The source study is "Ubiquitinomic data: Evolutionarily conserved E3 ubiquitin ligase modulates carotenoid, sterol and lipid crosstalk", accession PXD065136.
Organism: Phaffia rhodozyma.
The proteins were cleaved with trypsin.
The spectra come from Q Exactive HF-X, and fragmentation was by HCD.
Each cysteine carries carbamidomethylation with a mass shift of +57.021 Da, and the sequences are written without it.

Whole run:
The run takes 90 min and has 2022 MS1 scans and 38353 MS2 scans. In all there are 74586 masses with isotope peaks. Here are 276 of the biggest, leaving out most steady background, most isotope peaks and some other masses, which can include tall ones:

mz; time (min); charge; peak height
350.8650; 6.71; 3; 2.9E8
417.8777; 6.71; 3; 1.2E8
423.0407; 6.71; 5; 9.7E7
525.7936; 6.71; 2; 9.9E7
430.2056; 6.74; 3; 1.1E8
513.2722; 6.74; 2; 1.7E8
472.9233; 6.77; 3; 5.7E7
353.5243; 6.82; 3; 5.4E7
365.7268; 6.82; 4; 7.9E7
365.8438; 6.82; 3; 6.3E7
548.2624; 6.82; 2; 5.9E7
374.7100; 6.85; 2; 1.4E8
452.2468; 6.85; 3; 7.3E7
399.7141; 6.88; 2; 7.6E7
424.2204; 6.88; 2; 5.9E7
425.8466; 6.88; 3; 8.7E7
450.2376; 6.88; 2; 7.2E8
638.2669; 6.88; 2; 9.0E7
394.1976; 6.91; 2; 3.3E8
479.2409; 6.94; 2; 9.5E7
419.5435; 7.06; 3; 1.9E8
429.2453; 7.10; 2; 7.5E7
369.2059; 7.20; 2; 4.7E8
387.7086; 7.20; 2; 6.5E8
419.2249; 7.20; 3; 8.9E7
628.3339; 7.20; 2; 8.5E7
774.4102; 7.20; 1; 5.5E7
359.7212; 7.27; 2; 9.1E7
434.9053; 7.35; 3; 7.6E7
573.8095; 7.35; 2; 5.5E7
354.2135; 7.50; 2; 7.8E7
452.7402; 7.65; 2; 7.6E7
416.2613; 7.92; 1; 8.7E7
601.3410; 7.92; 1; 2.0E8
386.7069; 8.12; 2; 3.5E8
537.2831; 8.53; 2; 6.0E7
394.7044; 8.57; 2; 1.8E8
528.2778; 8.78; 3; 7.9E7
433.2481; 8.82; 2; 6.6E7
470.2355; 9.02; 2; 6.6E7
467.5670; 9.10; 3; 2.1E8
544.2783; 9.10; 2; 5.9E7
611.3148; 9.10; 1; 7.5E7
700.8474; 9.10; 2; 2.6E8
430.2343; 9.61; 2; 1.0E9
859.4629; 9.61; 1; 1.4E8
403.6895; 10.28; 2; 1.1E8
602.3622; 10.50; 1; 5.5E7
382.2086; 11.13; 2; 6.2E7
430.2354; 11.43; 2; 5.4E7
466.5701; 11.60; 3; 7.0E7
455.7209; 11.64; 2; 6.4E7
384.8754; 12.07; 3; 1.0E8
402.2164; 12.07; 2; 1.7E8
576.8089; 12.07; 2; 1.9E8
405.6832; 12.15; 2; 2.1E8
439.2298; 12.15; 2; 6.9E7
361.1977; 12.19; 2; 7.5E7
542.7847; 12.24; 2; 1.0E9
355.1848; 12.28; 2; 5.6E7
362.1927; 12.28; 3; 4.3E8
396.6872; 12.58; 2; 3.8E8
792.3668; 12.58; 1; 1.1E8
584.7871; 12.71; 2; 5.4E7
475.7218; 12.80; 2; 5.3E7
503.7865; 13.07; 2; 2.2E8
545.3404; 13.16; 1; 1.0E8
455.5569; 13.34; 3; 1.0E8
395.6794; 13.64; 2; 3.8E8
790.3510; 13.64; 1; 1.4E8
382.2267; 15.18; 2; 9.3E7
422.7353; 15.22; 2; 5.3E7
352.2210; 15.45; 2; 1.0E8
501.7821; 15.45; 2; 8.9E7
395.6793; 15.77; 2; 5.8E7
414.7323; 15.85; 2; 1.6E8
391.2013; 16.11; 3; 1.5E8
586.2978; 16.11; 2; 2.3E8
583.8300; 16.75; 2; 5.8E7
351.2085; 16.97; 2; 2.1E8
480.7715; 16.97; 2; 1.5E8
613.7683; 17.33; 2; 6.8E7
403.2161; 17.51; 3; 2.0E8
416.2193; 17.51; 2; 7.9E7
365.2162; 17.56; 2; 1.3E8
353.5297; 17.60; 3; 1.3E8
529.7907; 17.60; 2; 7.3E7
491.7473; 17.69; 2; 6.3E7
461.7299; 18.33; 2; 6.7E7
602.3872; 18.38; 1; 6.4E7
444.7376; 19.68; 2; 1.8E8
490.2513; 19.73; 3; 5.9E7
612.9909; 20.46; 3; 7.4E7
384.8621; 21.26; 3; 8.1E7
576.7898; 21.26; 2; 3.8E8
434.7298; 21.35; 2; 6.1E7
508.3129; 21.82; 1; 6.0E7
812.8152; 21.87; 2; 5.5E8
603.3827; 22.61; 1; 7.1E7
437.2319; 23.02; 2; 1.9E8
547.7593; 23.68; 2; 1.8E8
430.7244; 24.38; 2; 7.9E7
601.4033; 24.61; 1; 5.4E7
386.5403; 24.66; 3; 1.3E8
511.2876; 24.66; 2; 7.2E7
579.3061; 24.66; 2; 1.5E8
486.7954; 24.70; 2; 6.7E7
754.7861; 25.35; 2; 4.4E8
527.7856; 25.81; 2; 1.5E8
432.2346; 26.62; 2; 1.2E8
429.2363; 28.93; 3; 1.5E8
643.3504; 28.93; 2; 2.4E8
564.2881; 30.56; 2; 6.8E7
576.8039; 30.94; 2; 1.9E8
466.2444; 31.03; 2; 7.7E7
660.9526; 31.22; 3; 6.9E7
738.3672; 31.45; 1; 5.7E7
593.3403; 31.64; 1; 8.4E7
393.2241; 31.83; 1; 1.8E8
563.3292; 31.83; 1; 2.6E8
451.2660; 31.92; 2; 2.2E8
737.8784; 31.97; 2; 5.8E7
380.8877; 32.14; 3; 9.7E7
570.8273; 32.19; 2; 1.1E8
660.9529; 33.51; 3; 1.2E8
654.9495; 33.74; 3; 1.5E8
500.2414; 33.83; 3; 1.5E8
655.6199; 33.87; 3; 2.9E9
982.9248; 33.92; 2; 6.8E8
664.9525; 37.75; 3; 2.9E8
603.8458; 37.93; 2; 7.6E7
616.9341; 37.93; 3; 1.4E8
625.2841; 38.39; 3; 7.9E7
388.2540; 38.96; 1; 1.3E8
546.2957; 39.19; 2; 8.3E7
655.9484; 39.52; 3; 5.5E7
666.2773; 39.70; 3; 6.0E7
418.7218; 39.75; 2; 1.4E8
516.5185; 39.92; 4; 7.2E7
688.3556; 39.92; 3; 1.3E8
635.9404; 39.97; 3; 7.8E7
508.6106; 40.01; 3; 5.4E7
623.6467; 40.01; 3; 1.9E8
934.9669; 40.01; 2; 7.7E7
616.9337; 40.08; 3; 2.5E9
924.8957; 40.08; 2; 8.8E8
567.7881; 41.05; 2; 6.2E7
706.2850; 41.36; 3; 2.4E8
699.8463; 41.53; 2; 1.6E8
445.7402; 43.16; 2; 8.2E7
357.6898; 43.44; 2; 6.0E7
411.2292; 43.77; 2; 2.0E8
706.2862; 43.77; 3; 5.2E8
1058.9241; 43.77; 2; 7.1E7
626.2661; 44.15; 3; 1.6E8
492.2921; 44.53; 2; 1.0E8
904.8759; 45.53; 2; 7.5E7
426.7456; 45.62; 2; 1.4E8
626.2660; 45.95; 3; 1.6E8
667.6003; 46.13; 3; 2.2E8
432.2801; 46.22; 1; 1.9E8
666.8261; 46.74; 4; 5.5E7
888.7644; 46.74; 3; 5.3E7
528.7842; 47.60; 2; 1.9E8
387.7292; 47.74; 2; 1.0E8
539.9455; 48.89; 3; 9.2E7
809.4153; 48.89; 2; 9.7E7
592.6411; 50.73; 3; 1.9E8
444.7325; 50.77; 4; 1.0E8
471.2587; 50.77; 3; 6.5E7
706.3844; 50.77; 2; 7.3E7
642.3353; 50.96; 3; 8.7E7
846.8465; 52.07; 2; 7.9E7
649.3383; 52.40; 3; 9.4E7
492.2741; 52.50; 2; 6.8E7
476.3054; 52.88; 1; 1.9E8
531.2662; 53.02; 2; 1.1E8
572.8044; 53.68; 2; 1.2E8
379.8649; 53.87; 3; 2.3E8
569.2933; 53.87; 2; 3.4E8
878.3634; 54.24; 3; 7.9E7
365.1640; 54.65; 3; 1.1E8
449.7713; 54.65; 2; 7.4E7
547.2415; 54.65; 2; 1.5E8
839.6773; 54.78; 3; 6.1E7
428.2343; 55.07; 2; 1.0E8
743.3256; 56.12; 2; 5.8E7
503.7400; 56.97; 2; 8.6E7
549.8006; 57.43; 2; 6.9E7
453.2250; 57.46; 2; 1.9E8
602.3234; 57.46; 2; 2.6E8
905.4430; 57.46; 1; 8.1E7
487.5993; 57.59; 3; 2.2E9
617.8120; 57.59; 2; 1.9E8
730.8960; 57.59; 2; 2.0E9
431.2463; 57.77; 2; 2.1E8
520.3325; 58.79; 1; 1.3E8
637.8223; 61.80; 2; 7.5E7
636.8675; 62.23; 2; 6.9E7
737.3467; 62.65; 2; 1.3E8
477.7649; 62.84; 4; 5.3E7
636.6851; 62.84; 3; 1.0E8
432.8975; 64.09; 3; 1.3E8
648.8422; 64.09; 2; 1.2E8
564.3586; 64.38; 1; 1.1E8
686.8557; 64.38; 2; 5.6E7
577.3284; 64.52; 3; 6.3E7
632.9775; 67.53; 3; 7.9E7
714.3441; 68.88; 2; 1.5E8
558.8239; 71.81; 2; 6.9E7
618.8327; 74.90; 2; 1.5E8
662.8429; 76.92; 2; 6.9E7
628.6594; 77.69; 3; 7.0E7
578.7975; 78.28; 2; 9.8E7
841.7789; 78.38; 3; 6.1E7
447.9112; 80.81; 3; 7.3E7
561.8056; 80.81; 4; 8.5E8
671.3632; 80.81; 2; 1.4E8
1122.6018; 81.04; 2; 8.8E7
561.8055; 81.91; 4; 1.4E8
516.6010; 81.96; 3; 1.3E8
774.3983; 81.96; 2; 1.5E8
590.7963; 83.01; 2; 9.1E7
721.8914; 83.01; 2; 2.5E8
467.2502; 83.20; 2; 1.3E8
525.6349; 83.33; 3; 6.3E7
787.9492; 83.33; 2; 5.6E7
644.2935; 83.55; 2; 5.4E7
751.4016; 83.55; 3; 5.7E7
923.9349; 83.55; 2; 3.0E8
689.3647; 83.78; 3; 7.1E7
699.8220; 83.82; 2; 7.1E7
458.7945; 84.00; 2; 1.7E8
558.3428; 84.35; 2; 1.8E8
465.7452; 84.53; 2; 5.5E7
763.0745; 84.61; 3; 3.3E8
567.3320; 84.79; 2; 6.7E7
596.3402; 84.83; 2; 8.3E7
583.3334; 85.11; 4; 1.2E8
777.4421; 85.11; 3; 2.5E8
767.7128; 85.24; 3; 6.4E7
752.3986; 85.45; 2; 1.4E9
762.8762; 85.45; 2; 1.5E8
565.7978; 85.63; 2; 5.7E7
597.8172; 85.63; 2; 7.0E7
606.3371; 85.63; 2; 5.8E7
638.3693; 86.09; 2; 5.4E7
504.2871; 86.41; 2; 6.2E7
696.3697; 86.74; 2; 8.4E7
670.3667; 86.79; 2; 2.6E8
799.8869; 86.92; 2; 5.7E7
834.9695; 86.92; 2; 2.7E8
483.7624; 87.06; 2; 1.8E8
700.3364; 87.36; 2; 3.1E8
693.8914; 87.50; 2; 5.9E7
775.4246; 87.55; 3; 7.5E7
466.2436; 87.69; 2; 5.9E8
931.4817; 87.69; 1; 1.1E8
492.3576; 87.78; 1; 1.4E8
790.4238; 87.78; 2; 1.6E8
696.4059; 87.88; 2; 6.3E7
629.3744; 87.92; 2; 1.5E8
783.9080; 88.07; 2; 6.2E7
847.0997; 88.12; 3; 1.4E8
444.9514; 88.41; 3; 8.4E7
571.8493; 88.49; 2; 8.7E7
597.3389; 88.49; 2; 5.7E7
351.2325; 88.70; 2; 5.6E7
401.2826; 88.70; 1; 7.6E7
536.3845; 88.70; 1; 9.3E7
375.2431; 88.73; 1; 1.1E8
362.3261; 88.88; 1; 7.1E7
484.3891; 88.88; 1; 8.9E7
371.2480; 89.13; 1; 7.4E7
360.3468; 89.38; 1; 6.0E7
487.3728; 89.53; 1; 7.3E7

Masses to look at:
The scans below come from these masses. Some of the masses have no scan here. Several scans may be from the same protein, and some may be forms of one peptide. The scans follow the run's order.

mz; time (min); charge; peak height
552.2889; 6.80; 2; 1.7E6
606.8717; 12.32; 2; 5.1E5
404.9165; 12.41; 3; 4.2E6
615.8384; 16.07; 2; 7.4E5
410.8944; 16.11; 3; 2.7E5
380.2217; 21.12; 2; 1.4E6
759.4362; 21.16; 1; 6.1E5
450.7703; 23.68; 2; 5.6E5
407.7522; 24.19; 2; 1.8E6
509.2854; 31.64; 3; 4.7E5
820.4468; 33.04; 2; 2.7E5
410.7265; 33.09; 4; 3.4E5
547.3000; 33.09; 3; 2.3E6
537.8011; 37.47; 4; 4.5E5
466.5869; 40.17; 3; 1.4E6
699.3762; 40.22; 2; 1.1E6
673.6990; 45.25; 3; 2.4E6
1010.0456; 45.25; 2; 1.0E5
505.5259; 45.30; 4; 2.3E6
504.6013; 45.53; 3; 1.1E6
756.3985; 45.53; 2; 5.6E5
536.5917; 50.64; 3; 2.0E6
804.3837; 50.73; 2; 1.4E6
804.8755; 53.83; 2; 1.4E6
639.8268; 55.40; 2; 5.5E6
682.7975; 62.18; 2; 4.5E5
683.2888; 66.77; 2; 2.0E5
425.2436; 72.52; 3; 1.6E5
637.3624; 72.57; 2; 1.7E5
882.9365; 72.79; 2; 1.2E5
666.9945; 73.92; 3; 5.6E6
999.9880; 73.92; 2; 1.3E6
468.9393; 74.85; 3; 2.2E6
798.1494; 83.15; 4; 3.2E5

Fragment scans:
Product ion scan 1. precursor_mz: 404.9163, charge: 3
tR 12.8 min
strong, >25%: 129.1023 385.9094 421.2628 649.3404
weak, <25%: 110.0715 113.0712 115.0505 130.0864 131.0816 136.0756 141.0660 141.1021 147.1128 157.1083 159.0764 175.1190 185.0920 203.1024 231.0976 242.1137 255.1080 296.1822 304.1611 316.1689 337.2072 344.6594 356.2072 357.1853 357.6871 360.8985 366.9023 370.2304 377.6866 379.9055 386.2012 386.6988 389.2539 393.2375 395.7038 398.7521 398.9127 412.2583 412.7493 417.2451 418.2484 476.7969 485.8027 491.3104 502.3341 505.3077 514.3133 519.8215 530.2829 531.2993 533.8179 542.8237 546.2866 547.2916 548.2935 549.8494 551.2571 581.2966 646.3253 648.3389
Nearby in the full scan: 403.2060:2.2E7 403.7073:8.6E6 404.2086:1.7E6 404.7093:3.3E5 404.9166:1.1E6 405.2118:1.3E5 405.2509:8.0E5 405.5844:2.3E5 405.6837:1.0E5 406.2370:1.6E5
Fragment ions:
m/z 129.1023: y1-H2O
m/z 130.0864: y1-NH3
m/z 147.1128: y1
m/z 157.1083: b2²⁺
m/z 296.1822: b2-NH3
m/z 356.2072: b6²⁺
m/z 389.2539: y2
m/z 393.2375: b3-NH3
m/z 398.9127: p-H2O³⁺
m/z 412.7493: b7²⁺
m/z 502.3341: y3
m/z 533.8179: b8²⁺
m/z 581.2966: b5-NH3
Shortlist:
1. RRPMGLIK[+114.0429]K | 90%
From: 40s ribosomal protein s15 (A0A0F7SH42, Phaffia rhodozyma)

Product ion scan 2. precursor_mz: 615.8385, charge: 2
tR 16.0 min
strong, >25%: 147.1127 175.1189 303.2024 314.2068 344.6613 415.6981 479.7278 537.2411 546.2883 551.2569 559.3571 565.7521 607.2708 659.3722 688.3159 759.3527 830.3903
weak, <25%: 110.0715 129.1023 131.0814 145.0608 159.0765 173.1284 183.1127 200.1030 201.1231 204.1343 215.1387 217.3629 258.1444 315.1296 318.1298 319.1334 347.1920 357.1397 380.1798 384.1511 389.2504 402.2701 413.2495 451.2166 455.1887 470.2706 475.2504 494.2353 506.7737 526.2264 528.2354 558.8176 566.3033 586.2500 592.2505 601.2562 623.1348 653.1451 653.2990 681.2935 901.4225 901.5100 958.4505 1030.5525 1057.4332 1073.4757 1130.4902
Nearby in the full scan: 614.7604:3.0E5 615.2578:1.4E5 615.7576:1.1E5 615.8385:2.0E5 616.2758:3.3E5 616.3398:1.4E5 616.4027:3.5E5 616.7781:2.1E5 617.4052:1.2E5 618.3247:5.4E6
Fragment ions:
m/z 129.1023: y1-H2O
m/z 147.1127: y1
m/z 173.1284: a2
m/z 183.1127: b2-H2O
m/z 201.1231: b2
m/z 258.1444: y2-H2O
m/z 347.1920: y3
m/z 475.2504: y4
m/z 506.7737: y8-H2O²⁺
m/z 546.2883: y5
m/z 566.3033: y9²⁺
m/z 659.3722: y6
m/z 901.5100: y7
m/z 1030.5525: y8
Shortlist:
1. VTEK[+114.0429]IAQAEK | 99%
From: Methylenetetrahydrofolate reductase (A0A0F7SQL2, Phaffia rhodozyma)

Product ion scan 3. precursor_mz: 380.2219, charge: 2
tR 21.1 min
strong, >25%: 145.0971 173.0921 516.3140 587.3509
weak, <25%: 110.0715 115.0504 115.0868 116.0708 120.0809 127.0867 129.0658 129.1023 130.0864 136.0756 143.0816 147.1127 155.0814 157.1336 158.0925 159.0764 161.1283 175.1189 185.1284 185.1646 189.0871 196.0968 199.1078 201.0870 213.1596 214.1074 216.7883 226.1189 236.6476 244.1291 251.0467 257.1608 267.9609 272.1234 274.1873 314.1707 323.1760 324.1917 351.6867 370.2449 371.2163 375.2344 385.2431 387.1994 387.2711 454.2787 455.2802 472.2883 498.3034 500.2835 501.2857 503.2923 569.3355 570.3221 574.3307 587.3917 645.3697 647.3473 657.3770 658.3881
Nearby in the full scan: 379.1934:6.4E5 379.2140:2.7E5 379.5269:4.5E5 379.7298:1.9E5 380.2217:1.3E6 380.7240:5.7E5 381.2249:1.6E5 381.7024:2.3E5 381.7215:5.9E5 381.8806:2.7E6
Fragment ions:
m/z 115.0868: int AA-CO
m/z 143.0816: int AA
m/z 145.0971: a2
m/z 155.0814: b2-H2O
m/z 158.0925: y1-NH3
m/z 173.0921: b2
m/z 175.1189: y1
m/z 185.1646: int LV-CO
m/z 201.0870: int AE
m/z 213.1596: int LV
m/z 226.1189: b3-H2O
m/z 244.1291: b3
m/z 257.1608: y2-NH3
m/z 272.1234: int AAE
m/z 274.1873: y2
m/z 314.1707: int AEL
m/z 370.2449: y3-NH3
m/z 371.2163: p-H2O²⁺
m/z 387.2711: y3
m/z 498.3034: y4-H2O
m/z 516.3140: y4
m/z 569.3355: y5-H2O
m/z 570.3221: y5-NH3
m/z 587.3509: y5
m/z 658.3881: y6
Shortlist:
1. TAAELVR | 99%
From: Methylenetetrahydrofolate reductase (A0A0F7SQL2, Phaffia rhodozyma)

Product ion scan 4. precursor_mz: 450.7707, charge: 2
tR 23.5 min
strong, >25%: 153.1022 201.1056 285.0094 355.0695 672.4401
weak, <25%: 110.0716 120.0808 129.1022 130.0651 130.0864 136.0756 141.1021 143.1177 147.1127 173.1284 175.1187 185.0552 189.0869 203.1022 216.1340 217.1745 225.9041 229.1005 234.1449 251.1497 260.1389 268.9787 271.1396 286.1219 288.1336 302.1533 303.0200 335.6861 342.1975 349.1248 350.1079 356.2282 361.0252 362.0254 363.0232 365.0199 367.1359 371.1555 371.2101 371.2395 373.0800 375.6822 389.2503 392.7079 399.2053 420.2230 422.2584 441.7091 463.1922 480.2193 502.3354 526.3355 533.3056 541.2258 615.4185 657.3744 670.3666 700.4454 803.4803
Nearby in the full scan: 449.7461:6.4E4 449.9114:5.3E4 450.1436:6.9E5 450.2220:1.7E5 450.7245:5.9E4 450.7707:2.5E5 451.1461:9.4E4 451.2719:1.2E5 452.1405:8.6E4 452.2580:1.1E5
Against scan 1, this peptide measures about 312.20 Da lighter. The peaks in common include that scan's y1, y2 and y3.
Fragment ions:
m/z 129.1022: y1-H2O
m/z 130.0864: y1-NH3
m/z 147.1127: y1
m/z 201.1056: a2
m/z 229.1005: b2
m/z 286.1219: b3
m/z 302.1533: int MGL
m/z 371.2101: a4
m/z 371.2395: y2-H2O
m/z 389.2503: y2
m/z 399.2053: b4
m/z 502.3354: y3
m/z 526.3355: int GLIK[+114.0429]
m/z 615.4185: y4
m/z 672.4401: y5
m/z 803.4803: y6
Shortlist:
1. PMGLIK[+114.0429]K | 99%
From: 40s ribosomal protein s15 (A0A0F7SH42, Phaffia rhodozyma)

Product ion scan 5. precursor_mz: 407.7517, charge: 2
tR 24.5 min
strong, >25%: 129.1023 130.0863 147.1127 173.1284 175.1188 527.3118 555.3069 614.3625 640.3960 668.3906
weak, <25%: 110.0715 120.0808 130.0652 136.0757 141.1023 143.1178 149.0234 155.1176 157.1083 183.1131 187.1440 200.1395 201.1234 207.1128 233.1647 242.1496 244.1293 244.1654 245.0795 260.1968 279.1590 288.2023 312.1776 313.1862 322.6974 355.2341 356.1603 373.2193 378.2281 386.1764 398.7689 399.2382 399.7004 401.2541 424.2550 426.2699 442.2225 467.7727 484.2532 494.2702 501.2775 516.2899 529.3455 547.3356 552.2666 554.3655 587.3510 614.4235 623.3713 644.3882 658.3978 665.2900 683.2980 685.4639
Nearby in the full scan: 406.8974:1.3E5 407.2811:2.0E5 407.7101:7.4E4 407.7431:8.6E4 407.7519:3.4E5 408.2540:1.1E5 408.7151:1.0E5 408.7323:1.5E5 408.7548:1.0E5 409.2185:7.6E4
Fragment ions:
m/z 129.1023: y1-H2O
m/z 130.0863: y1-NH3
m/z 147.1127: y1
m/z 260.1968: y2
m/z 399.2382: p-NH3²⁺
m/z 442.2225: b4
m/z 527.3118: a5
m/z 555.3069: b5
m/z 640.3960: a6
m/z 658.3978: y6
m/z 668.3906: b6
Shortlist:
1. RPMGLIK | 95%
From: 40s ribosomal protein s15 (A0A0F7SH42, Phaffia rhodozyma)

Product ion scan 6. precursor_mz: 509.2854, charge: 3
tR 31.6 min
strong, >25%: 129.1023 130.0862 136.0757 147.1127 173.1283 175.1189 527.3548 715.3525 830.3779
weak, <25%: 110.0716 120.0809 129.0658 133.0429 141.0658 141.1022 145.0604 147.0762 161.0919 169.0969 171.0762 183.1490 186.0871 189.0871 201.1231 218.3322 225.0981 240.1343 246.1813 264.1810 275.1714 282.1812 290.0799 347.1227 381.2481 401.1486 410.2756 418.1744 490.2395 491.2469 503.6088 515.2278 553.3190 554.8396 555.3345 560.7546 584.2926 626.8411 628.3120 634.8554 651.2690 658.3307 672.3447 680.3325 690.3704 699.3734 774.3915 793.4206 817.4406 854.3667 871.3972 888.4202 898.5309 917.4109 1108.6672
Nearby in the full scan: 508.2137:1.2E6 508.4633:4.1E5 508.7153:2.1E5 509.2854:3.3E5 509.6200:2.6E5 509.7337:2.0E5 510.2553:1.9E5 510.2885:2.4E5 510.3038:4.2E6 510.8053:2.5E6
Fragment ions:
m/z 129.1023: y1-H2O
m/z 130.0862: y1-NH3
m/z 133.0429: imm(C(cam))
m/z 147.1127: y1
m/z 240.1343: b2-H2O
m/z 246.1813: y2
m/z 264.1810: y5²⁺
m/z 282.1812: int PAI
m/z 381.2481: int PAIV
m/z 401.1486: b3-NH3
m/z 410.2756: int KPAI
m/z 418.1744: b3
m/z 491.2469: b8-H2O²⁺
m/z 503.6088: p-NH3³⁺
m/z 515.2278: b4
m/z 527.3548: y5
m/z 554.8396: y10²⁺
m/z 584.2926: b10²⁺
m/z 628.3120: b5
m/z 634.8554: y11²⁺
m/z 690.3704: b12²⁺
m/z 699.3734: y12²⁺
m/z 854.3667: b7-NH3
m/z 871.3972: b7
m/z 898.5309: y8
m/z 1108.6672: y10
Shortlist:
1. KECPLNEKPAIVK | 99%
From: 40s ribosomal protein s15 (A0A0F7SH42, Phaffia rhodozyma)

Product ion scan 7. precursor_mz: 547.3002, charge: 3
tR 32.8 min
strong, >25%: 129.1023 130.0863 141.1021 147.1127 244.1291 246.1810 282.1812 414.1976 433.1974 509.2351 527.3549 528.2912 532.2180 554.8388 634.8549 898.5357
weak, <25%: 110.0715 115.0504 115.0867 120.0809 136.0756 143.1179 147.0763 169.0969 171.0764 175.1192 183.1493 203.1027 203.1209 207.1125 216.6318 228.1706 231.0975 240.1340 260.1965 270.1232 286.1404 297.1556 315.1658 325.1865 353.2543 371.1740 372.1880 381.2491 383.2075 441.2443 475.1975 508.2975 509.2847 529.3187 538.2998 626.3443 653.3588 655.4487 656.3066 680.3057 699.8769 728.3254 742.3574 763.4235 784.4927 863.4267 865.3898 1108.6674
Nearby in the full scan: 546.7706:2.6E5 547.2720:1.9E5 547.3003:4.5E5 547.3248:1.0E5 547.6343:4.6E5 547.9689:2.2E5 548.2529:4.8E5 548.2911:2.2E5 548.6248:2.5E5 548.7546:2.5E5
Relative to scan 6, the neutral mass is about 114.04 Da heavier. The peaks in common include that scan's y1, y2, y5, y8, y10, y10²⁺ and y11²⁺. Shifted by that mass: scan 6's b3 to 532.2180, b5 to 742.3574.
Fragment ions:
m/z 129.1023: y1-H2O
m/z 130.0863: y1-NH3
m/z 147.1127: y1
m/z 228.1706: y2-H2O
m/z 246.1810: y2
m/z 282.1812: int PAI
m/z 325.1865: int PLN
m/z 371.1740: int CPL
m/z 372.1880: b2
m/z 381.2491: int PAIV
m/z 527.3549: y5
m/z 532.2180: b3
m/z 554.8388: y10²⁺
m/z 626.3443: y11-NH3²⁺
m/z 634.8549: y11²⁺
m/z 655.4487: y6
m/z 742.3574: b5
m/z 784.4927: y7
m/z 898.5357: y8
m/z 1108.6674: y10
Shortlist:
1. K[+114.0429]ECPLNEKPAIVK | 99%
From: 40s ribosomal protein s15 (A0A0F7SH42, Phaffia rhodozyma)

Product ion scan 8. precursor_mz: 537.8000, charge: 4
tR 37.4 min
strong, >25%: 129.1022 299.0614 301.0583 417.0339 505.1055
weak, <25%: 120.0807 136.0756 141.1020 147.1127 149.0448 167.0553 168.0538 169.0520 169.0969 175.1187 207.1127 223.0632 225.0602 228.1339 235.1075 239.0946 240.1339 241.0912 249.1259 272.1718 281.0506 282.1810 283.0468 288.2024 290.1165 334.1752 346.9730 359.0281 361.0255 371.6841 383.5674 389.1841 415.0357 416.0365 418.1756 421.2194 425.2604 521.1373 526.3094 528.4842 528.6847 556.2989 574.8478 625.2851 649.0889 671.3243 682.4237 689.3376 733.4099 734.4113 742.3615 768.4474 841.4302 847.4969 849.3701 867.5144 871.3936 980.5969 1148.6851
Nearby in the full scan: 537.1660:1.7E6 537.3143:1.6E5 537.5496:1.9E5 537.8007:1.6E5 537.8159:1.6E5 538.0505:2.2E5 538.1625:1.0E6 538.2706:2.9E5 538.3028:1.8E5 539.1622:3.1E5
Fragment ions:
m/z 175.1187: y1
m/z 240.1339: b2-H2O
m/z 288.2024: y2
m/z 371.6841: b6²⁺
m/z 383.5674: y9³⁺
m/z 418.1756: b3
m/z 425.2604: y3
m/z 526.3094: y4
m/z 574.8478: y9²⁺
m/z 742.3615: b6
m/z 768.4474: y5
m/z 867.5144: y6
m/z 871.3936: b7
m/z 980.5969: y7
m/z 1148.6851: y9
Shortlist:
1. KECPLNEKPAIVK[+114.0429]THLR isolated at M+1 | 90%
From: 40s ribosomal protein s15 (A0A0F7SH42, Phaffia rhodozyma)

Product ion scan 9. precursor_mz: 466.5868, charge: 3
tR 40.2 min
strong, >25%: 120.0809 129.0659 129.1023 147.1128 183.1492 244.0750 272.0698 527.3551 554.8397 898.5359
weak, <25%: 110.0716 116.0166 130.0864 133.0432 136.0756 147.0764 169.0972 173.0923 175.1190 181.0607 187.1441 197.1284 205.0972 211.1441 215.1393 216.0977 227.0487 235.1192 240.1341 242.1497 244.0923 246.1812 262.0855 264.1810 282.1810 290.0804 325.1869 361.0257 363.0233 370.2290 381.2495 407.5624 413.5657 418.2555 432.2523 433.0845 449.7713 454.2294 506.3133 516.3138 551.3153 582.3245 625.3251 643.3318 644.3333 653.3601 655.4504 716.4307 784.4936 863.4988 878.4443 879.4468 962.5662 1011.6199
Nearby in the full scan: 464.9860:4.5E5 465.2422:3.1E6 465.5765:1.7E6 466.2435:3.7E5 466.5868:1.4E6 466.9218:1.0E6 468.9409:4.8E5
Compared with scan 6, the neutral mass is about 128.10 Da lighter. Shared peaks include that scan's y1, y2, y5, y5²⁺, y8 and y10²⁺. Moved by the same mass: scan 6's b3 to 290.0804 (b2 here).
Fragment ions:
m/z 129.1023: y1-H2O
m/z 130.0864: y1-NH3
m/z 133.0432: imm(C(cam))
m/z 147.1128: y1
m/z 246.1812: y2
m/z 262.0855: a2
m/z 264.1810: y5²⁺
m/z 272.0698: b2-H2O
m/z 282.1810: int PAI
m/z 290.0804: b2
m/z 325.1869: int PLN
m/z 370.2290: y10³⁺
m/z 381.2495: int PAIV
m/z 449.7713: y8²⁺
m/z 454.2294: int PLNE
m/z 506.3133: y9²⁺
m/z 527.3551: y5
m/z 554.8397: y10²⁺
m/z 582.3245: int PLNEK
m/z 655.4504: y6
m/z 784.4936: y7
m/z 898.5359: y8
m/z 1011.6199: y9
Shortlist:
1. ECPLNEKPAIVK | 99%
From: 40s ribosomal protein s15 (A0A0F7SH42, Phaffia rhodozyma)

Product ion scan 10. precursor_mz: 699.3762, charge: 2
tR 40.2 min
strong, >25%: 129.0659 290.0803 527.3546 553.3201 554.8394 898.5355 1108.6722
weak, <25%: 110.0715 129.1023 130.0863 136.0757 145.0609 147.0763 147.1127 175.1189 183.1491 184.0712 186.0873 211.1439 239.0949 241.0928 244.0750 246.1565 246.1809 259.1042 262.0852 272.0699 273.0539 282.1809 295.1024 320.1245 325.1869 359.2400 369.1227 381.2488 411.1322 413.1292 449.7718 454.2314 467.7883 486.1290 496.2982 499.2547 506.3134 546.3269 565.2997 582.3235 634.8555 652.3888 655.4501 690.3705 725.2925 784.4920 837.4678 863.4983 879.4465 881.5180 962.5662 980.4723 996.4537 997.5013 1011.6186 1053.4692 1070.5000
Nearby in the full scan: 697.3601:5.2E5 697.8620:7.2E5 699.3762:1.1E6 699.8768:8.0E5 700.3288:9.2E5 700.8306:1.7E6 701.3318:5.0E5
Same neutral mass as scan 9, at another charge and at about the same time. The peaks in common include scan 9's y5, y6, y7, y8, y8²⁺, y9, y9²⁺ and y10²⁺.
Fragment ions:
m/z 129.1023: y1-H2O
m/z 130.0863: y1-NH3
m/z 147.1127: y1
m/z 183.1491: int PL-CO
m/z 211.1439: int PL
m/z 246.1809: y2
m/z 262.0852: a2
m/z 272.0699: b2-H2O
m/z 282.1809: int PAI
m/z 290.0803: b2
m/z 325.1869: int PLN
m/z 369.1227: b3-H2O
m/z 381.2488: int PAIV
m/z 449.7718: y8²⁺
m/z 454.2314: int PLNE
m/z 506.3134: y9²⁺
m/z 527.3546: y5
m/z 546.3269: y10-NH3²⁺
m/z 554.8394: y10²⁺
m/z 582.3235: int PLNEK
m/z 634.8555: y11²⁺
m/z 655.4501: y6
m/z 690.3705: p-H2O²⁺
m/z 725.2925: b6-H2O
m/z 784.4920: y7
m/z 898.5355: y8
m/z 1011.6186: y9
m/z 1108.6722: y10
Shortlist:
1. ECPLNEKPAIVK | 99%
From: 40s ribosomal protein s15 (A0A0F7SH42, Phaffia rhodozyma)

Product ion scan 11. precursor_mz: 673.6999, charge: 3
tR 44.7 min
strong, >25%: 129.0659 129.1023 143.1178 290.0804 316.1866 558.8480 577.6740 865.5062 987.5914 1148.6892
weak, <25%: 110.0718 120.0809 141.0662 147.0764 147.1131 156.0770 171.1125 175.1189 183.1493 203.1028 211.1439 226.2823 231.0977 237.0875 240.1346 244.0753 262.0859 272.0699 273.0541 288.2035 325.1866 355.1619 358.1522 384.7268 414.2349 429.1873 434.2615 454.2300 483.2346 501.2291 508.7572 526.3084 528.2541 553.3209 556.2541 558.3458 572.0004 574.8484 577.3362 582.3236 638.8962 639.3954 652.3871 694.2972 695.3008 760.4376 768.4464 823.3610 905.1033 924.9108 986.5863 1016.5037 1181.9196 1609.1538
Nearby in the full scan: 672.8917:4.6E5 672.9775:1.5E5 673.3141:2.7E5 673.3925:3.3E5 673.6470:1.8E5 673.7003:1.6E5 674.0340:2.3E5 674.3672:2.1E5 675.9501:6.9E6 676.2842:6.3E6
Compared with scan 9, this peptide measures about 621.34 Da heavier. Shared peaks include that scan's b2. Moved by the same mass, divided by the ion's charge: scan 9's y1 to 768.4464 (y5 here), y5 to 1148.6892 (y9 here), y5²⁺ to 574.8484 (y9²⁺ here), y8²⁺ to 760.4376 (y12²⁺ here), y10²⁺ to 865.5062 (y14²⁺ here).
Fragment ions:
m/z 110.0718: imm(H)
m/z 175.1189: y1
m/z 262.0859: a2
m/z 272.0699: b2-H2O
m/z 288.2035: y2
m/z 290.0804: b2
m/z 325.1866: int PLN
m/z 384.7268: y5²⁺
m/z 434.2615: y6²⁺
m/z 454.2300: int PLNE
m/z 526.3084: y4
m/z 574.8484: y9²⁺
m/z 577.3362: y14³⁺
m/z 577.6740: y14³⁺ iso1
m/z 582.3236: int PLNEK
m/z 638.8962: y10²⁺
m/z 639.3954: y10²⁺ iso1
m/z 760.4376: y12²⁺
m/z 768.4464: y5
m/z 865.5062: y14²⁺
m/z 1148.6892: y9
Shortlist:
1. ECPLNEKPAIVK[+114.0429]THLR | 99%
From: 40s ribosomal protein s15 (A0A0F7SH42, Phaffia rhodozyma)

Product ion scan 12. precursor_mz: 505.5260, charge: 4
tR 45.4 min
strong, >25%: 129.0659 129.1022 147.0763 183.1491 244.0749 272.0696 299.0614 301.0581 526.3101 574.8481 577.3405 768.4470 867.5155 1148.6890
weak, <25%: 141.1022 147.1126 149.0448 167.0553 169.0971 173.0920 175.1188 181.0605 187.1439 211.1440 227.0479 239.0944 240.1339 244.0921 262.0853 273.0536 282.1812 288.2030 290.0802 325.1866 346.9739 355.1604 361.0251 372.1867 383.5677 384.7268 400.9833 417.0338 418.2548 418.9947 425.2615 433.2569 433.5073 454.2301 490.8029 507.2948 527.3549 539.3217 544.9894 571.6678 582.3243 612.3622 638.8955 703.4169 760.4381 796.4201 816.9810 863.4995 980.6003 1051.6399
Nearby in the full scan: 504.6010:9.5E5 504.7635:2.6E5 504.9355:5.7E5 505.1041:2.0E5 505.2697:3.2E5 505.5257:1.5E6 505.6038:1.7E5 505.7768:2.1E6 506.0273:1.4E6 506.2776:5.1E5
Same neutral mass as scan 11, at another charge. The peaks in common include scan 11's y4, y5, y5²⁺, y9, y9²⁺, y10²⁺, y12²⁺ and y14³⁺.
Fragment ions:
m/z 175.1188: y1
m/z 262.0853: a2
m/z 272.0696: b2-H2O
m/z 282.1812: int PAI
m/z 288.2030: y2
m/z 290.0802: b2
m/z 325.1866: int PLN
m/z 372.1867: int NEK
m/z 383.5677: y9³⁺
m/z 384.7268: y5²⁺
m/z 425.2615: y3
m/z 433.2569: y14⁴⁺
m/z 433.5073: y14⁴⁺ iso1
m/z 454.2301: int PLNE
m/z 490.8029: y7²⁺
m/z 507.2948: y12³⁺
m/z 526.3101: y4
m/z 544.9894: y13³⁺
m/z 574.8481: y9²⁺
m/z 577.3405: y14³⁺
m/z 582.3243: int PLNEK
m/z 638.8955: y10²⁺
m/z 703.4169: y11²⁺
m/z 760.4381: y12²⁺
m/z 768.4470: y5
m/z 816.9810: y13²⁺
m/z 867.5155: y6
m/z 980.6003: y7
m/z 1051.6399: y8
m/z 1148.6890: y9
Shortlist:
1. ECPLNEKPAIVK[+114.0429]THLR | 99%
From: 40s ribosomal protein s15 (A0A0F7SH42, Phaffia rhodozyma)

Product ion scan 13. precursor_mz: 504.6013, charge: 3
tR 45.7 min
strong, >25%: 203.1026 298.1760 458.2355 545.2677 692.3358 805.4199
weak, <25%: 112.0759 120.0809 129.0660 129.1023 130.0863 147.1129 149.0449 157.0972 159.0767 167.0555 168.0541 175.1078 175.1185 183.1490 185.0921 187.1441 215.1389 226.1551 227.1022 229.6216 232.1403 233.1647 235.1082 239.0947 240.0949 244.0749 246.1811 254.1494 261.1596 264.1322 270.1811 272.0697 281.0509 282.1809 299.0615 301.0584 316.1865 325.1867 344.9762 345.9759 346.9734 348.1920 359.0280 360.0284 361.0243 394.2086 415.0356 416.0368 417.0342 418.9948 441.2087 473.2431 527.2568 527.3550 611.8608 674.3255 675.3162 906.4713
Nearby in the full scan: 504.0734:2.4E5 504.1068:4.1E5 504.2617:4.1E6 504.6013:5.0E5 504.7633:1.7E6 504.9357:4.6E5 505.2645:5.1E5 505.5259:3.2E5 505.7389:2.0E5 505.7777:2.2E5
Against scan 9, this peptide measures about 114.04 Da heavier. The peaks in common include that scan's y1, y2 and y5. Shifted by that mass, divided by the ion's charge: that scan's y10²⁺ to 611.8608.
Fragment ions:
m/z 129.1023: y1-H2O
m/z 130.0863: y1-NH3
m/z 147.1129: y1
m/z 246.1811: y2
m/z 272.0697: b2-H2O
m/z 527.3550: y5
m/z 611.8608: y10²⁺
Shortlist:
1. ECPLNEK[+114.0429]PAIVK | 90%
From: 40s ribosomal protein s15 (A0A0F7SH42, Phaffia rhodozyma)

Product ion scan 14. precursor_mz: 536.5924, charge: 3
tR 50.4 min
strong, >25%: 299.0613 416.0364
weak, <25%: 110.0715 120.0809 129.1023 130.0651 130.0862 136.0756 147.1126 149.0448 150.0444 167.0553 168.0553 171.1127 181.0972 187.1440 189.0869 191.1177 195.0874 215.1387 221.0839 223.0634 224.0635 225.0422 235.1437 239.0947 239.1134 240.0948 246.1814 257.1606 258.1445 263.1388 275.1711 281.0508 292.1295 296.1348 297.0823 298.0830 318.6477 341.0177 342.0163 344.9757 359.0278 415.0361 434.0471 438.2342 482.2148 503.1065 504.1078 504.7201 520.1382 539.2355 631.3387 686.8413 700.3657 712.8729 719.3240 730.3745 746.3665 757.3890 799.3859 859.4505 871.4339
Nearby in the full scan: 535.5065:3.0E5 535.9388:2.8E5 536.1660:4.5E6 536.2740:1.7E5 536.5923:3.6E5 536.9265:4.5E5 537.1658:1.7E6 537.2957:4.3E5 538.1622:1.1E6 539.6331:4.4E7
Fragment ions:
m/z 110.0715: imm(H)
m/z 129.1023: y1-H2O
m/z 130.0862: y1-NH3
m/z 136.0756: imm(Y)
m/z 147.1126: y1
m/z 239.1134: b2
m/z 257.1606: y2-H2O
m/z 258.1445: y2-NH3
m/z 275.1711: y2
m/z 296.1348: b3
m/z 318.6477: b6²⁺
m/z 438.2342: y3
m/z 482.2148: b4
m/z 539.2355: b5
m/z 700.3657: y5
m/z 719.3240: b7-H2O
m/z 757.3890: y6
m/z 871.4339: y7
Shortlist:
1. THGWGPTNGYVYQK | 90%
From: Methylenetetrahydrofolate reductase (A0A0F7SQL2, Phaffia rhodozyma)

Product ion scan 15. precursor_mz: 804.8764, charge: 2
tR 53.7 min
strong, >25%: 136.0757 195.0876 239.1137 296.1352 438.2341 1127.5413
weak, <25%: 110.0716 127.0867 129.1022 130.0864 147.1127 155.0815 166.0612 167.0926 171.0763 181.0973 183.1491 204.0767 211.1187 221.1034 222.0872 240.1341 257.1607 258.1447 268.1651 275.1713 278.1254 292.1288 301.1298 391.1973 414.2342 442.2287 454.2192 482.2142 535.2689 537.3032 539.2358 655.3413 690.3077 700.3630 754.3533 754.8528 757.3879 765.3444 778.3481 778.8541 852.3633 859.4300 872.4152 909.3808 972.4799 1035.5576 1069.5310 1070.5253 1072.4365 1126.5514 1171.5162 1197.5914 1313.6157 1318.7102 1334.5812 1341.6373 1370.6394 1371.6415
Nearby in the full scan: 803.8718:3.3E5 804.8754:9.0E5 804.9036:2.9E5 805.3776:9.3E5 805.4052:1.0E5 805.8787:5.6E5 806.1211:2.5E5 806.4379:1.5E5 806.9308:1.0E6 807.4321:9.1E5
Compared with scan 14, the neutral mass is about 0.98 Da heavier. Shared peaks include scan 14's b3, b4, b5, y1, y2, y3, y5 and y6. Moved by the same mass: scan 14's y7 to 872.4152.
Fragment ions:
m/z 110.0716: imm(H)
m/z 127.0867: int GP-CO
m/z 129.1022: y1-H2O
m/z 130.0864: y1-NH3
m/z 136.0757: imm(Y)
m/z 147.1127: y1
m/z 155.0815: int GP
m/z 167.0926: int HG-CO
m/z 195.0876: int HG
m/z 211.1187: a2
m/z 221.1034: b2-H2O
m/z 239.1137: b2
m/z 257.1607: y2-H2O
m/z 258.1447: y2-NH3
m/z 275.1713: y2
m/z 278.1254: b3-H2O
m/z 292.1288: int YQ
m/z 296.1352: b3
m/z 301.1298: int GWG
m/z 391.1973: int VYQ
m/z 438.2341: y3
m/z 454.2192: a4
m/z 482.2142: b4
m/z 537.3032: y4
m/z 539.2358: b5
m/z 700.3630: y5
m/z 754.3533: y13²⁺
m/z 754.8528: y13²⁺ iso1
m/z 757.3879: y6
m/z 852.3633: b8
m/z 872.4152: y7
m/z 909.3808: b9
m/z 1127.5413: y10
m/z 1171.5162: b11
m/z 1313.6157: y11
m/z 1334.5812: b12
m/z 1370.6394: y12
m/z 1371.6415: y12 iso1
Shortlist:
1. THGWGPTN[+0.9840]GYVYQK | 98%
From: Methylenetetrahydrofolate reductase (A0A0F7SQL2, Phaffia rhodozyma)

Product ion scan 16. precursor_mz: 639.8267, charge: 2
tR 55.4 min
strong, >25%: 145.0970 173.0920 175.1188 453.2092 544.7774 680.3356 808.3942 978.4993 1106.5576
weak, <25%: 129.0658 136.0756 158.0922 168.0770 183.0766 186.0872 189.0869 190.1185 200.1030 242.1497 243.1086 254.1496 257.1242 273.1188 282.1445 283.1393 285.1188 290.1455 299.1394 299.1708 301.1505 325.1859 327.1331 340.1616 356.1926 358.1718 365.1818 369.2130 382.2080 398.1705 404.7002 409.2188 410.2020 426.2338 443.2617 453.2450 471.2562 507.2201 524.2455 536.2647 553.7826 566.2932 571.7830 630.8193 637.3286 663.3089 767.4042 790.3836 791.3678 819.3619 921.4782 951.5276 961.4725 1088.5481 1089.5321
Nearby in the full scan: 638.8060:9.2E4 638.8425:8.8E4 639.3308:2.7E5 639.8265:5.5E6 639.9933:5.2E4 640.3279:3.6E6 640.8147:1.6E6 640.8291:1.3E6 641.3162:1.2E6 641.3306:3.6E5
Fragment ions:
m/z 136.0756: imm(Y)
m/z 145.0970: a2
m/z 158.0922: y1-NH3
m/z 173.0920: b2
m/z 175.1188: y1
m/z 186.0872: int QG
m/z 200.1030: int AQ
m/z 242.1497: int LQ
m/z 243.1086: int QN
m/z 257.1242: int AQG
m/z 273.1188: y2-NH3
m/z 283.1393: b3-H2O
m/z 290.1455: y2
m/z 299.1708: int QGL
m/z 301.1505: b3
m/z 340.1616: b4-H2O
m/z 356.1926: int LQN
m/z 358.1718: b4
m/z 404.7002: y6²⁺
m/z 443.2617: a5
m/z 453.2092: y3
m/z 453.2450: b5-H2O
m/z 471.2562: b5
m/z 544.7774: y9-H2O²⁺
m/z 553.7826: y9²⁺
m/z 566.2932: y4
m/z 630.8193: p-H2O²⁺
m/z 663.3089: y5-NH3
m/z 680.3356: y5
m/z 790.3836: y6-H2O
m/z 791.3678: y6-NH3
m/z 808.3942: y6
m/z 921.4782: y7
m/z 961.4725: y8-NH3
m/z 978.4993: y8
m/z 1088.5481: y9-H2O
m/z 1089.5321: y9-NH3
m/z 1106.5576: y9
Shortlist:
1. TAQGLQNLYDR | 99%
From: Methylenetetrahydrofolate reductase (A0A0F7SQL2, Phaffia rhodozyma)

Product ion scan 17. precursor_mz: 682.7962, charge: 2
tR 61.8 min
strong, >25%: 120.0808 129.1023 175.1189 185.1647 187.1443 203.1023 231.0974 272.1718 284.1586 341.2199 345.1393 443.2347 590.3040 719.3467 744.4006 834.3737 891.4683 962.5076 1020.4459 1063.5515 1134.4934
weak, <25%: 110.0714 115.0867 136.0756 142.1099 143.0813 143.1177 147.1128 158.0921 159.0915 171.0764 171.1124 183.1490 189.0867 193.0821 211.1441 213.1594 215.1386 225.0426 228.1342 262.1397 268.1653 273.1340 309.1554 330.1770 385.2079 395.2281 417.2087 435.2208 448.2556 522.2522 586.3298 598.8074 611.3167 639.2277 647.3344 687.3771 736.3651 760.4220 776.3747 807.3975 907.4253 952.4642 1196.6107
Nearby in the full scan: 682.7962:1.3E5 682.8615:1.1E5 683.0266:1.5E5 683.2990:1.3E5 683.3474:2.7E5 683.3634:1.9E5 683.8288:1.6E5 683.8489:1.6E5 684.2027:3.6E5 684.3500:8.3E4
Fragment ions:
m/z 120.0808: imm(F)
m/z 158.0921: y1-NH3
m/z 159.0915: imm(W)
m/z 175.1189: y1
m/z 203.1023: a2
m/z 231.0974: b2
m/z 345.1393: b3
m/z 443.2347: y4
m/z 590.3040: y5
m/z 719.3467: y6
m/z 834.3737: y7
m/z 1020.4459: y8
m/z 1134.4934: y9
Shortlist:
1. TENWDEFPNGR | 99%
From: Methylenetetrahydrofolate reductase (A0A0F7SQL2, Phaffia rhodozyma)
Apparently also in the isolation window: STLTAFGTTGGPVR, 2+, precursor 682.86. Ions: b2 189.0867, y6 586.3298, y7 687.3771, y8 744.4006, y9 891.4683, y10 962.5076, y11 1063.5515

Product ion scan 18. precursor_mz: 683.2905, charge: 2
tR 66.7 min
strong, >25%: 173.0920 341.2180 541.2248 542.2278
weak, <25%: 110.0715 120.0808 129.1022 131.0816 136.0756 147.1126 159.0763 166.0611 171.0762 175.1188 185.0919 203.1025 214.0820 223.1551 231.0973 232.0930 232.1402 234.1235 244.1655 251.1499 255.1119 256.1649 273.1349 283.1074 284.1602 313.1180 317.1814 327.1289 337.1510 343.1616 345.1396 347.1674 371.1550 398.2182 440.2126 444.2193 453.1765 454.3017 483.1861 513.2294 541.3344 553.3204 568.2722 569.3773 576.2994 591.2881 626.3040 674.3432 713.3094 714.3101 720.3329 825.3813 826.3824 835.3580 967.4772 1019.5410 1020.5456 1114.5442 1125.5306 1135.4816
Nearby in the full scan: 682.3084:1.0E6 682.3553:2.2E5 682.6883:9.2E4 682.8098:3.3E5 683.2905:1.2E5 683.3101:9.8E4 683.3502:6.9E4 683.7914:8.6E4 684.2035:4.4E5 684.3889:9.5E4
Relative to scan 17, this peptide measures about 0.99 Da heavier. Shared peaks include that scan's b2, b3 and y1. Shifted by that mass: scan 17's y4 to 444.2193, y5 to 591.2881, y6 to 720.3329, y7 to 835.3580, y9 to 1135.4816.
Fragment ions:
m/z 120.0808: imm(F)
m/z 175.1188: y1
m/z 203.1025: a2
m/z 231.0973: b2
m/z 232.1402: y2
m/z 327.1289: b3-H2O
m/z 345.1396: b3
m/z 347.1674: y3
m/z 444.2193: y4
m/z 591.2881: y5
m/z 720.3329: y6
m/z 835.3580: y7
m/z 1135.4816: y9
Shortlist:
1. TENWDEFPN[+0.9840]GR | 99%
From: Methylenetetrahydrofolate reductase (A0A0F7SQL2, Phaffia rhodozyma)

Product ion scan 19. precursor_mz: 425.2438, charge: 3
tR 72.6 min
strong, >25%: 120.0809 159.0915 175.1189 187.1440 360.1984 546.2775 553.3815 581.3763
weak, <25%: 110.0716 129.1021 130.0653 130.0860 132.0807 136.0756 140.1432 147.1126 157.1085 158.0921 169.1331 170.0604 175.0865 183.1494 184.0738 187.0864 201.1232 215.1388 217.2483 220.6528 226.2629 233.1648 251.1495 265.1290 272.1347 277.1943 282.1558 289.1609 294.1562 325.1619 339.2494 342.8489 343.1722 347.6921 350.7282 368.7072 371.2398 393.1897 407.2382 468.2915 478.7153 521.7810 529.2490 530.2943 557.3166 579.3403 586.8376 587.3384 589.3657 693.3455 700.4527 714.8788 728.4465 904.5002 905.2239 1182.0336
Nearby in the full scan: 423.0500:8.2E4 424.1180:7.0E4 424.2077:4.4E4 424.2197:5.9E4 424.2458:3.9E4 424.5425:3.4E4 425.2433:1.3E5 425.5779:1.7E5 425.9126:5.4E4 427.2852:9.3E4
Fragment ions:
m/z 120.0809: imm(F)
m/z 157.1085: y1-H2O
m/z 158.0921: y1-NH3
m/z 159.0915: imm(W)
m/z 175.1189: y1
m/z 187.1440: a2
m/z 215.1388: b2
m/z 265.1290: y4-NH3²⁺
m/z 272.1347: y2-NH3
m/z 289.1609: y2
m/z 343.1722: y3-NH3
m/z 360.1984: y3
m/z 371.2398: b3
m/z 468.2915: b4
m/z 521.7810: y8-NH3²⁺
m/z 529.2490: y4-NH3
m/z 530.2943: y8²⁺
m/z 546.2775: y4
m/z 553.3815: a5
m/z 581.3763: b5
m/z 586.8376: y9²⁺
m/z 587.3384: y9²⁺ iso1
m/z 693.3455: y5
m/z 700.4527: a6
m/z 728.4465: b6
Shortlist:
1. TIRPIFWANR | 99%
From: Methylenetetrahydrofolate reductase (A0A0F7SQL2, Phaffia rhodozyma)

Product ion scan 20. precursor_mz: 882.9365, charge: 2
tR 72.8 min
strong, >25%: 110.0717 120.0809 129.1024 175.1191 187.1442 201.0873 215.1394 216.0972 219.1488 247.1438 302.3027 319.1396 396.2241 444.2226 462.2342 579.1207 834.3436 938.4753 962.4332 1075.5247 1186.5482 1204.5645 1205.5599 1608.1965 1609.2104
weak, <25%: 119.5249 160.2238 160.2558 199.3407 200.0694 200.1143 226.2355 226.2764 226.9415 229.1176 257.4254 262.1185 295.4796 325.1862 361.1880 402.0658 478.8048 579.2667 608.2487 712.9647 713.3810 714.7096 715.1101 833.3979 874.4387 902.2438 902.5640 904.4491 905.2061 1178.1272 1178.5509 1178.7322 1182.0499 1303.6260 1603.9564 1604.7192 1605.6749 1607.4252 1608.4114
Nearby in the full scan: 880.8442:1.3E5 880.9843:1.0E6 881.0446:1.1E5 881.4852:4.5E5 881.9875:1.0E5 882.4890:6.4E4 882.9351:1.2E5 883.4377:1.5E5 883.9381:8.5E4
Fragment ions:
m/z 110.0717: imm(H)
m/z 120.0809: imm(F)
m/z 219.1488: a2
m/z 247.1438: b2
m/z 319.1396: y2
m/z 361.1880: b3
m/z 444.2226: b4-H2O
m/z 462.2342: b4
m/z 608.2487: y5
m/z 833.3979: y14²⁺
m/z 834.3436: y7
m/z 962.4332: y8
m/z 1075.5247: y9
m/z 1186.5482: y10-H2O
m/z 1204.5645: y10
m/z 1205.5599: y10 iso1
m/z 1303.6260: y11
Shortlist:
1. VFNTVEIKPEMTGHY | 99%
From: 40s ribosomal protein s15 (A0A0F7SH42, Phaffia rhodozyma)

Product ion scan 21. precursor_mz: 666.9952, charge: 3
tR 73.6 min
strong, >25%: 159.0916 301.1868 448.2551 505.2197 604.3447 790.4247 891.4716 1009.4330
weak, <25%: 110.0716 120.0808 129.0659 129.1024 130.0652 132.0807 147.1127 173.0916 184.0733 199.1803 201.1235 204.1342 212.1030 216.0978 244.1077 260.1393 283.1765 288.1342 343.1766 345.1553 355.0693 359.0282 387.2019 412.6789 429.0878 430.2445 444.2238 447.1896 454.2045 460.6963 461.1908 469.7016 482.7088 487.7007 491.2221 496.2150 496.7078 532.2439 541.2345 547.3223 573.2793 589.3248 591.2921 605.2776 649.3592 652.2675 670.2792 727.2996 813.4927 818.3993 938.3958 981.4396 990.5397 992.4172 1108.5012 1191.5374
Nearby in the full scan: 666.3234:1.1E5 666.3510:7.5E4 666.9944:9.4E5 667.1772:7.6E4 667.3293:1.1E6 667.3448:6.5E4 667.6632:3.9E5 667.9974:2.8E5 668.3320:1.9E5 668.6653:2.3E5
Fragment ions:
m/z 110.0716: imm(H)
m/z 120.0808: imm(F)
m/z 129.1024: y1-H2O
m/z 147.1127: y1
m/z 159.0916: imm(W)
m/z 201.1235: int VT
m/z 204.1342: y2
m/z 212.1030: int PN
m/z 216.0978: b2
m/z 244.1077: int WG
m/z 260.1393: int TW-CO
m/z 283.1765: y3-H2O
m/z 288.1342: int TW
m/z 301.1868: y3
m/z 343.1766: int WGV
m/z 345.1553: int TWG
m/z 387.2019: y7-NH3²⁺
m/z 412.6789: b8²⁺
m/z 430.2445: y4-H2O
m/z 444.2238: int VTWG
m/z 448.2551: y4
m/z 454.2045: b4
m/z 460.6963: b9-H2O²⁺
m/z 461.1908: b9-NH3²⁺
m/z 469.7016: b9²⁺
m/z 496.2150: b10-H2O²⁺
m/z 496.7078: b10-NH3²⁺
m/z 505.2197: b10²⁺
m/z 541.2345: b5
m/z 547.3223: y5
m/z 604.3447: y6
m/z 605.2776: b12²⁺
m/z 652.2675: b6-H2O
m/z 670.2792: b6
m/z 727.2996: b7
m/z 790.4247: y7
m/z 891.4716: y8
m/z 938.3958: b9
m/z 981.4396: a10
m/z 990.5397: y9
m/z 1009.4330: b10
m/z 1108.5012: b11
m/z 1191.5374: b12-H2O
Shortlist:
1. TNTHSEGPNAVTWGVFPGK | 99%
From: Methylenetetrahydrofolate reductase (A0A0F7SQL2, Phaffia rhodozyma)

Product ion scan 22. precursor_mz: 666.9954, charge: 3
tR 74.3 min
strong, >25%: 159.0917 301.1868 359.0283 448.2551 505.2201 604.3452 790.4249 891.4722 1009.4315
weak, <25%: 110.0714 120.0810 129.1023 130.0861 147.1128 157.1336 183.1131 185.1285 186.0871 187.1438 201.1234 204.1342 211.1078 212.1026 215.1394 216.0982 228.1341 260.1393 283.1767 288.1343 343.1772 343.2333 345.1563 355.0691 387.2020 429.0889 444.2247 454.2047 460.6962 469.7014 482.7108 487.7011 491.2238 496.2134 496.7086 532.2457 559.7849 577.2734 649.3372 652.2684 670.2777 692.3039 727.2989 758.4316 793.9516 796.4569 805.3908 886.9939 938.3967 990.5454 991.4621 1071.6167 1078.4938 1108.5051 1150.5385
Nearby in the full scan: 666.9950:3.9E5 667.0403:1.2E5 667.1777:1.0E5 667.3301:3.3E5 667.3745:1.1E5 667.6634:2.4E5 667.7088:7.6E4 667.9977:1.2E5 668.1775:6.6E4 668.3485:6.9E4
Same precursor as scan 21. Recurring here: that scan's y1, y2, y3, y4, y6, y7, y8 and y9.
Fragment ions:
m/z 110.0714: imm(H)
m/z 120.0810: imm(F)
m/z 129.1023: y1-H2O
m/z 130.0861: y1-NH3
m/z 147.1128: y1
m/z 159.0917: imm(W)
m/z 183.1131: int VT-H2O
m/z 186.0871: int NA
m/z 201.1234: int VT
m/z 204.1342: y2
m/z 212.1026: int PN
m/z 216.0982: b2
m/z 260.1393: int TW-CO
m/z 283.1767: y3-H2O
m/z 288.1343: int TW
m/z 301.1868: y3
m/z 343.1772: int WGV
m/z 345.1563: int TWG
m/z 387.2020: y7-NH3²⁺
m/z 444.2247: int VTWG
m/z 448.2551: y4
m/z 454.2047: b4
m/z 460.6962: b9-H2O²⁺
m/z 469.7014: b9²⁺
m/z 496.2134: b10-H2O²⁺
m/z 496.7086: b10-NH3²⁺
m/z 505.2201: b10²⁺
m/z 604.3452: y6
m/z 652.2684: b6-H2O
m/z 670.2777: b6
m/z 727.2989: b7
m/z 790.4249: y7
m/z 891.4722: y8
m/z 938.3967: b9
m/z 990.5454: y9
m/z 1009.4315: b10
m/z 1108.5051: b11
Shortlist:
1. TNTHSEGPNAVTWGVFPGK | 99%
From: Methylenetetrahydrofolate reductase (A0A0F7SQL2, Phaffia rhodozyma)

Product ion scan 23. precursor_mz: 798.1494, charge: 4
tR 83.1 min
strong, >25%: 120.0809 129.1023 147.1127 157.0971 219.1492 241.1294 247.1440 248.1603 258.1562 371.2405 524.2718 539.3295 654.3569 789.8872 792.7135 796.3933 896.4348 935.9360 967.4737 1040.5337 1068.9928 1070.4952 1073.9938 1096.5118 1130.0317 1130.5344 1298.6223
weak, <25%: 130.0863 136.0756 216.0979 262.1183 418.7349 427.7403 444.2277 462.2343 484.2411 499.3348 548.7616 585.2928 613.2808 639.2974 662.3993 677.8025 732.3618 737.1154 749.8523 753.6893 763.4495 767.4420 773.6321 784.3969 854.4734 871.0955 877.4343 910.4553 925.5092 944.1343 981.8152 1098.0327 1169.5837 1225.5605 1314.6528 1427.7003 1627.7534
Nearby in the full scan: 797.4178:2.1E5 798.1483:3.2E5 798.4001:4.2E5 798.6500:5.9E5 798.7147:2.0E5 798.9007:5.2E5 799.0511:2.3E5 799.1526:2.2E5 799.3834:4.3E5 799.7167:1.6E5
Fragment ions:
m/z 120.0809: imm(F)
m/z 136.0756: imm(Y)
m/z 219.1492: a2
m/z 247.1440: b2
m/z 371.2405: y3
m/z 444.2277: b4-H2O
m/z 462.2343: b4
m/z 499.3348: y4
m/z 662.3993: y5
m/z 753.6893: y19³⁺
m/z 763.4495: y6
m/z 796.3933: y20³⁺
m/z 981.8152: y25³⁺
m/z 1096.5118: b19-NH3²⁺
m/z 1098.0327: y19-CH4SO²⁺
m/z 1130.0317: y19²⁺
m/z 1130.5344: y19²⁺ iso1
m/z 1314.6528: y11
Shortlist:
1. VFNTVEIKPEM[+15.9949]TGHYLGEFSMTYKPVR | 85%
From: 40s ribosomal protein s15 (A0A0F7SH42, Phaffia rhodozyma)
Apparently also in the isolation window: TRPLADLSADEEEAEKDFETK, 3+, precursor 798.72. Ions: y1 147.1127, y2 248.1603, b2 258.1562, y4 524.2718, b5 539.3295, y5 639.2974, b6 654.3569, b7 767.4420, b8 854.4734, y7 896.4348, b9 925.5092, y8 967.4737, b10 1040.5337, b11 1169.5837, y10 1225.5605, b12 1298.6223, b15 1627.7534

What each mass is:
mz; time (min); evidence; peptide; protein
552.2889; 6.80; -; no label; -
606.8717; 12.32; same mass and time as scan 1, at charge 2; RRPMGLIK[+114.0429]K; 40s ribosomal protein s15 (A0A0F7SH42)
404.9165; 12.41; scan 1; RRPMGLIK[+114.0429]K; 40s ribosomal protein s15 (A0A0F7SH42)
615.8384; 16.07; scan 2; VTEK[+114.0429]IAQAEK; Methylenetetrahydrofolate reductase (A0A0F7SQL2)
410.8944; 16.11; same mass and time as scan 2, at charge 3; VTEK[+114.0429]IAQAEK; Methylenetetrahydrofolate reductase (A0A0F7SQL2)
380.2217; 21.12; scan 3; TAAELVR; Methylenetetrahydrofolate reductase (A0A0F7SQL2)
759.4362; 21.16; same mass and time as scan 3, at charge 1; TAAELVR; Methylenetetrahydrofolate reductase (A0A0F7SQL2)
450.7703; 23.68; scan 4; PMGLIK[+114.0429]K; 40s ribosomal protein s15 (A0A0F7SH42)
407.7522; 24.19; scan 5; RPMGLIK; 40s ribosomal protein s15 (A0A0F7SH42)
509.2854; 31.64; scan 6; KECPLNEKPAIVK; 40s ribosomal protein s15 (A0A0F7SH42)
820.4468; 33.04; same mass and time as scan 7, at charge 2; K[+114.0429]ECPLNEKPAIVK; 40s ribosomal protein s15 (A0A0F7SH42)
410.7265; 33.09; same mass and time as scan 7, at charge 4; K[+114.0429]ECPLNEKPAIVK; 40s ribosomal protein s15 (A0A0F7SH42)
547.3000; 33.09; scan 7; K[+114.0429]ECPLNEKPAIVK; 40s ribosomal protein s15 (A0A0F7SH42)
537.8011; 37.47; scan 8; KECPLNEKPAIVK[+114.0429]THLR isolated at M+1; 40s ribosomal protein s15 (A0A0F7SH42)
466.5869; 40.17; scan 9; ECPLNEKPAIVK; 40s ribosomal protein s15 (A0A0F7SH42)
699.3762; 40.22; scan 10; ECPLNEKPAIVK; 40s ribosomal protein s15 (A0A0F7SH42)
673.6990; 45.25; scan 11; ECPLNEKPAIVK[+114.0429]THLR; 40s ribosomal protein s15 (A0A0F7SH42)
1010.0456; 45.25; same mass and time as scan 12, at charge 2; ECPLNEKPAIVK[+114.0429]THLR; 40s ribosomal protein s15 (A0A0F7SH42)
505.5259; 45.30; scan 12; ECPLNEKPAIVK[+114.0429]THLR; 40s ribosomal protein s15 (A0A0F7SH42)
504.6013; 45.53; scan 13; ECPLNEK[+114.0429]PAIVK; 40s ribosomal protein s15 (A0A0F7SH42)
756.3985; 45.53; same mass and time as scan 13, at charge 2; ECPLNEK[+114.0429]PAIVK; 40s ribosomal protein s15 (A0A0F7SH42)
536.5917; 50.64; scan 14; THGWGPTNGYVYQK; Methylenetetrahydrofolate reductase (A0A0F7SQL2)
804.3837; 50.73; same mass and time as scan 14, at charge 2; THGWGPTNGYVYQK; Methylenetetrahydrofolate reductase (A0A0F7SQL2)
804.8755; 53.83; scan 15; THGWGPTN[+0.9840]GYVYQK; Methylenetetrahydrofolate reductase (A0A0F7SQL2)
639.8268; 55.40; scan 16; TAQGLQNLYDR; Methylenetetrahydrofolate reductase (A0A0F7SQL2)
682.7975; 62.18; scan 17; TENWDEFPNGR; Methylenetetrahydrofolate reductase (A0A0F7SQL2)
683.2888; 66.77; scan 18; TENWDEFPN[+0.9840]GR; Methylenetetrahydrofolate reductase (A0A0F7SQL2)
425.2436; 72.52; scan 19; TIRPIFWANR; Methylenetetrahydrofolate reductase (A0A0F7SQL2)
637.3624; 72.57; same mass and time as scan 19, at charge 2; TIRPIFWANR; Methylenetetrahydrofolate reductase (A0A0F7SQL2)
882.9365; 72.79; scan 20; VFNTVEIKPEMTGHY; 40s ribosomal protein s15 (A0A0F7SH42)
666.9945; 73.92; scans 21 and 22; TNTHSEGPNAVTWGVFPGK; Methylenetetrahydrofolate reductase (A0A0F7SQL2)
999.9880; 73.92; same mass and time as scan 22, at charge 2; TNTHSEGPNAVTWGVFPGK; Methylenetetrahydrofolate reductase (A0A0F7SQL2)
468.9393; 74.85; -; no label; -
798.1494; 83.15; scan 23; VFNTVEIKPEM[+15.9949]TGHYLGEFSMTYKPVR; 40s ribosomal protein s15 (A0A0F7SH42)

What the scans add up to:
- Scans 1, 4, 5, 6, 7, 8, 9, 10, 11, 12, 13, 20 and 23: 9 peptides of 40s ribosomal protein s15 (A0A0F7SH42, Phaffia rhodozyma). These scans cover residues 77-85, 91-107 and 127-153 of its 171 residues.
- Scans 2, 3, 14, 15, 16, 17, 18, 19, 21 and 22: 7 peptides of Methylenetetrahydrofolate reductase (A0A0F7SQL2, Phaffia rhodozyma). These scans cover residues 4-13, 28-38, 129-135, 322-331, 339-349, 448-461 and 499-517 of its 589 residues.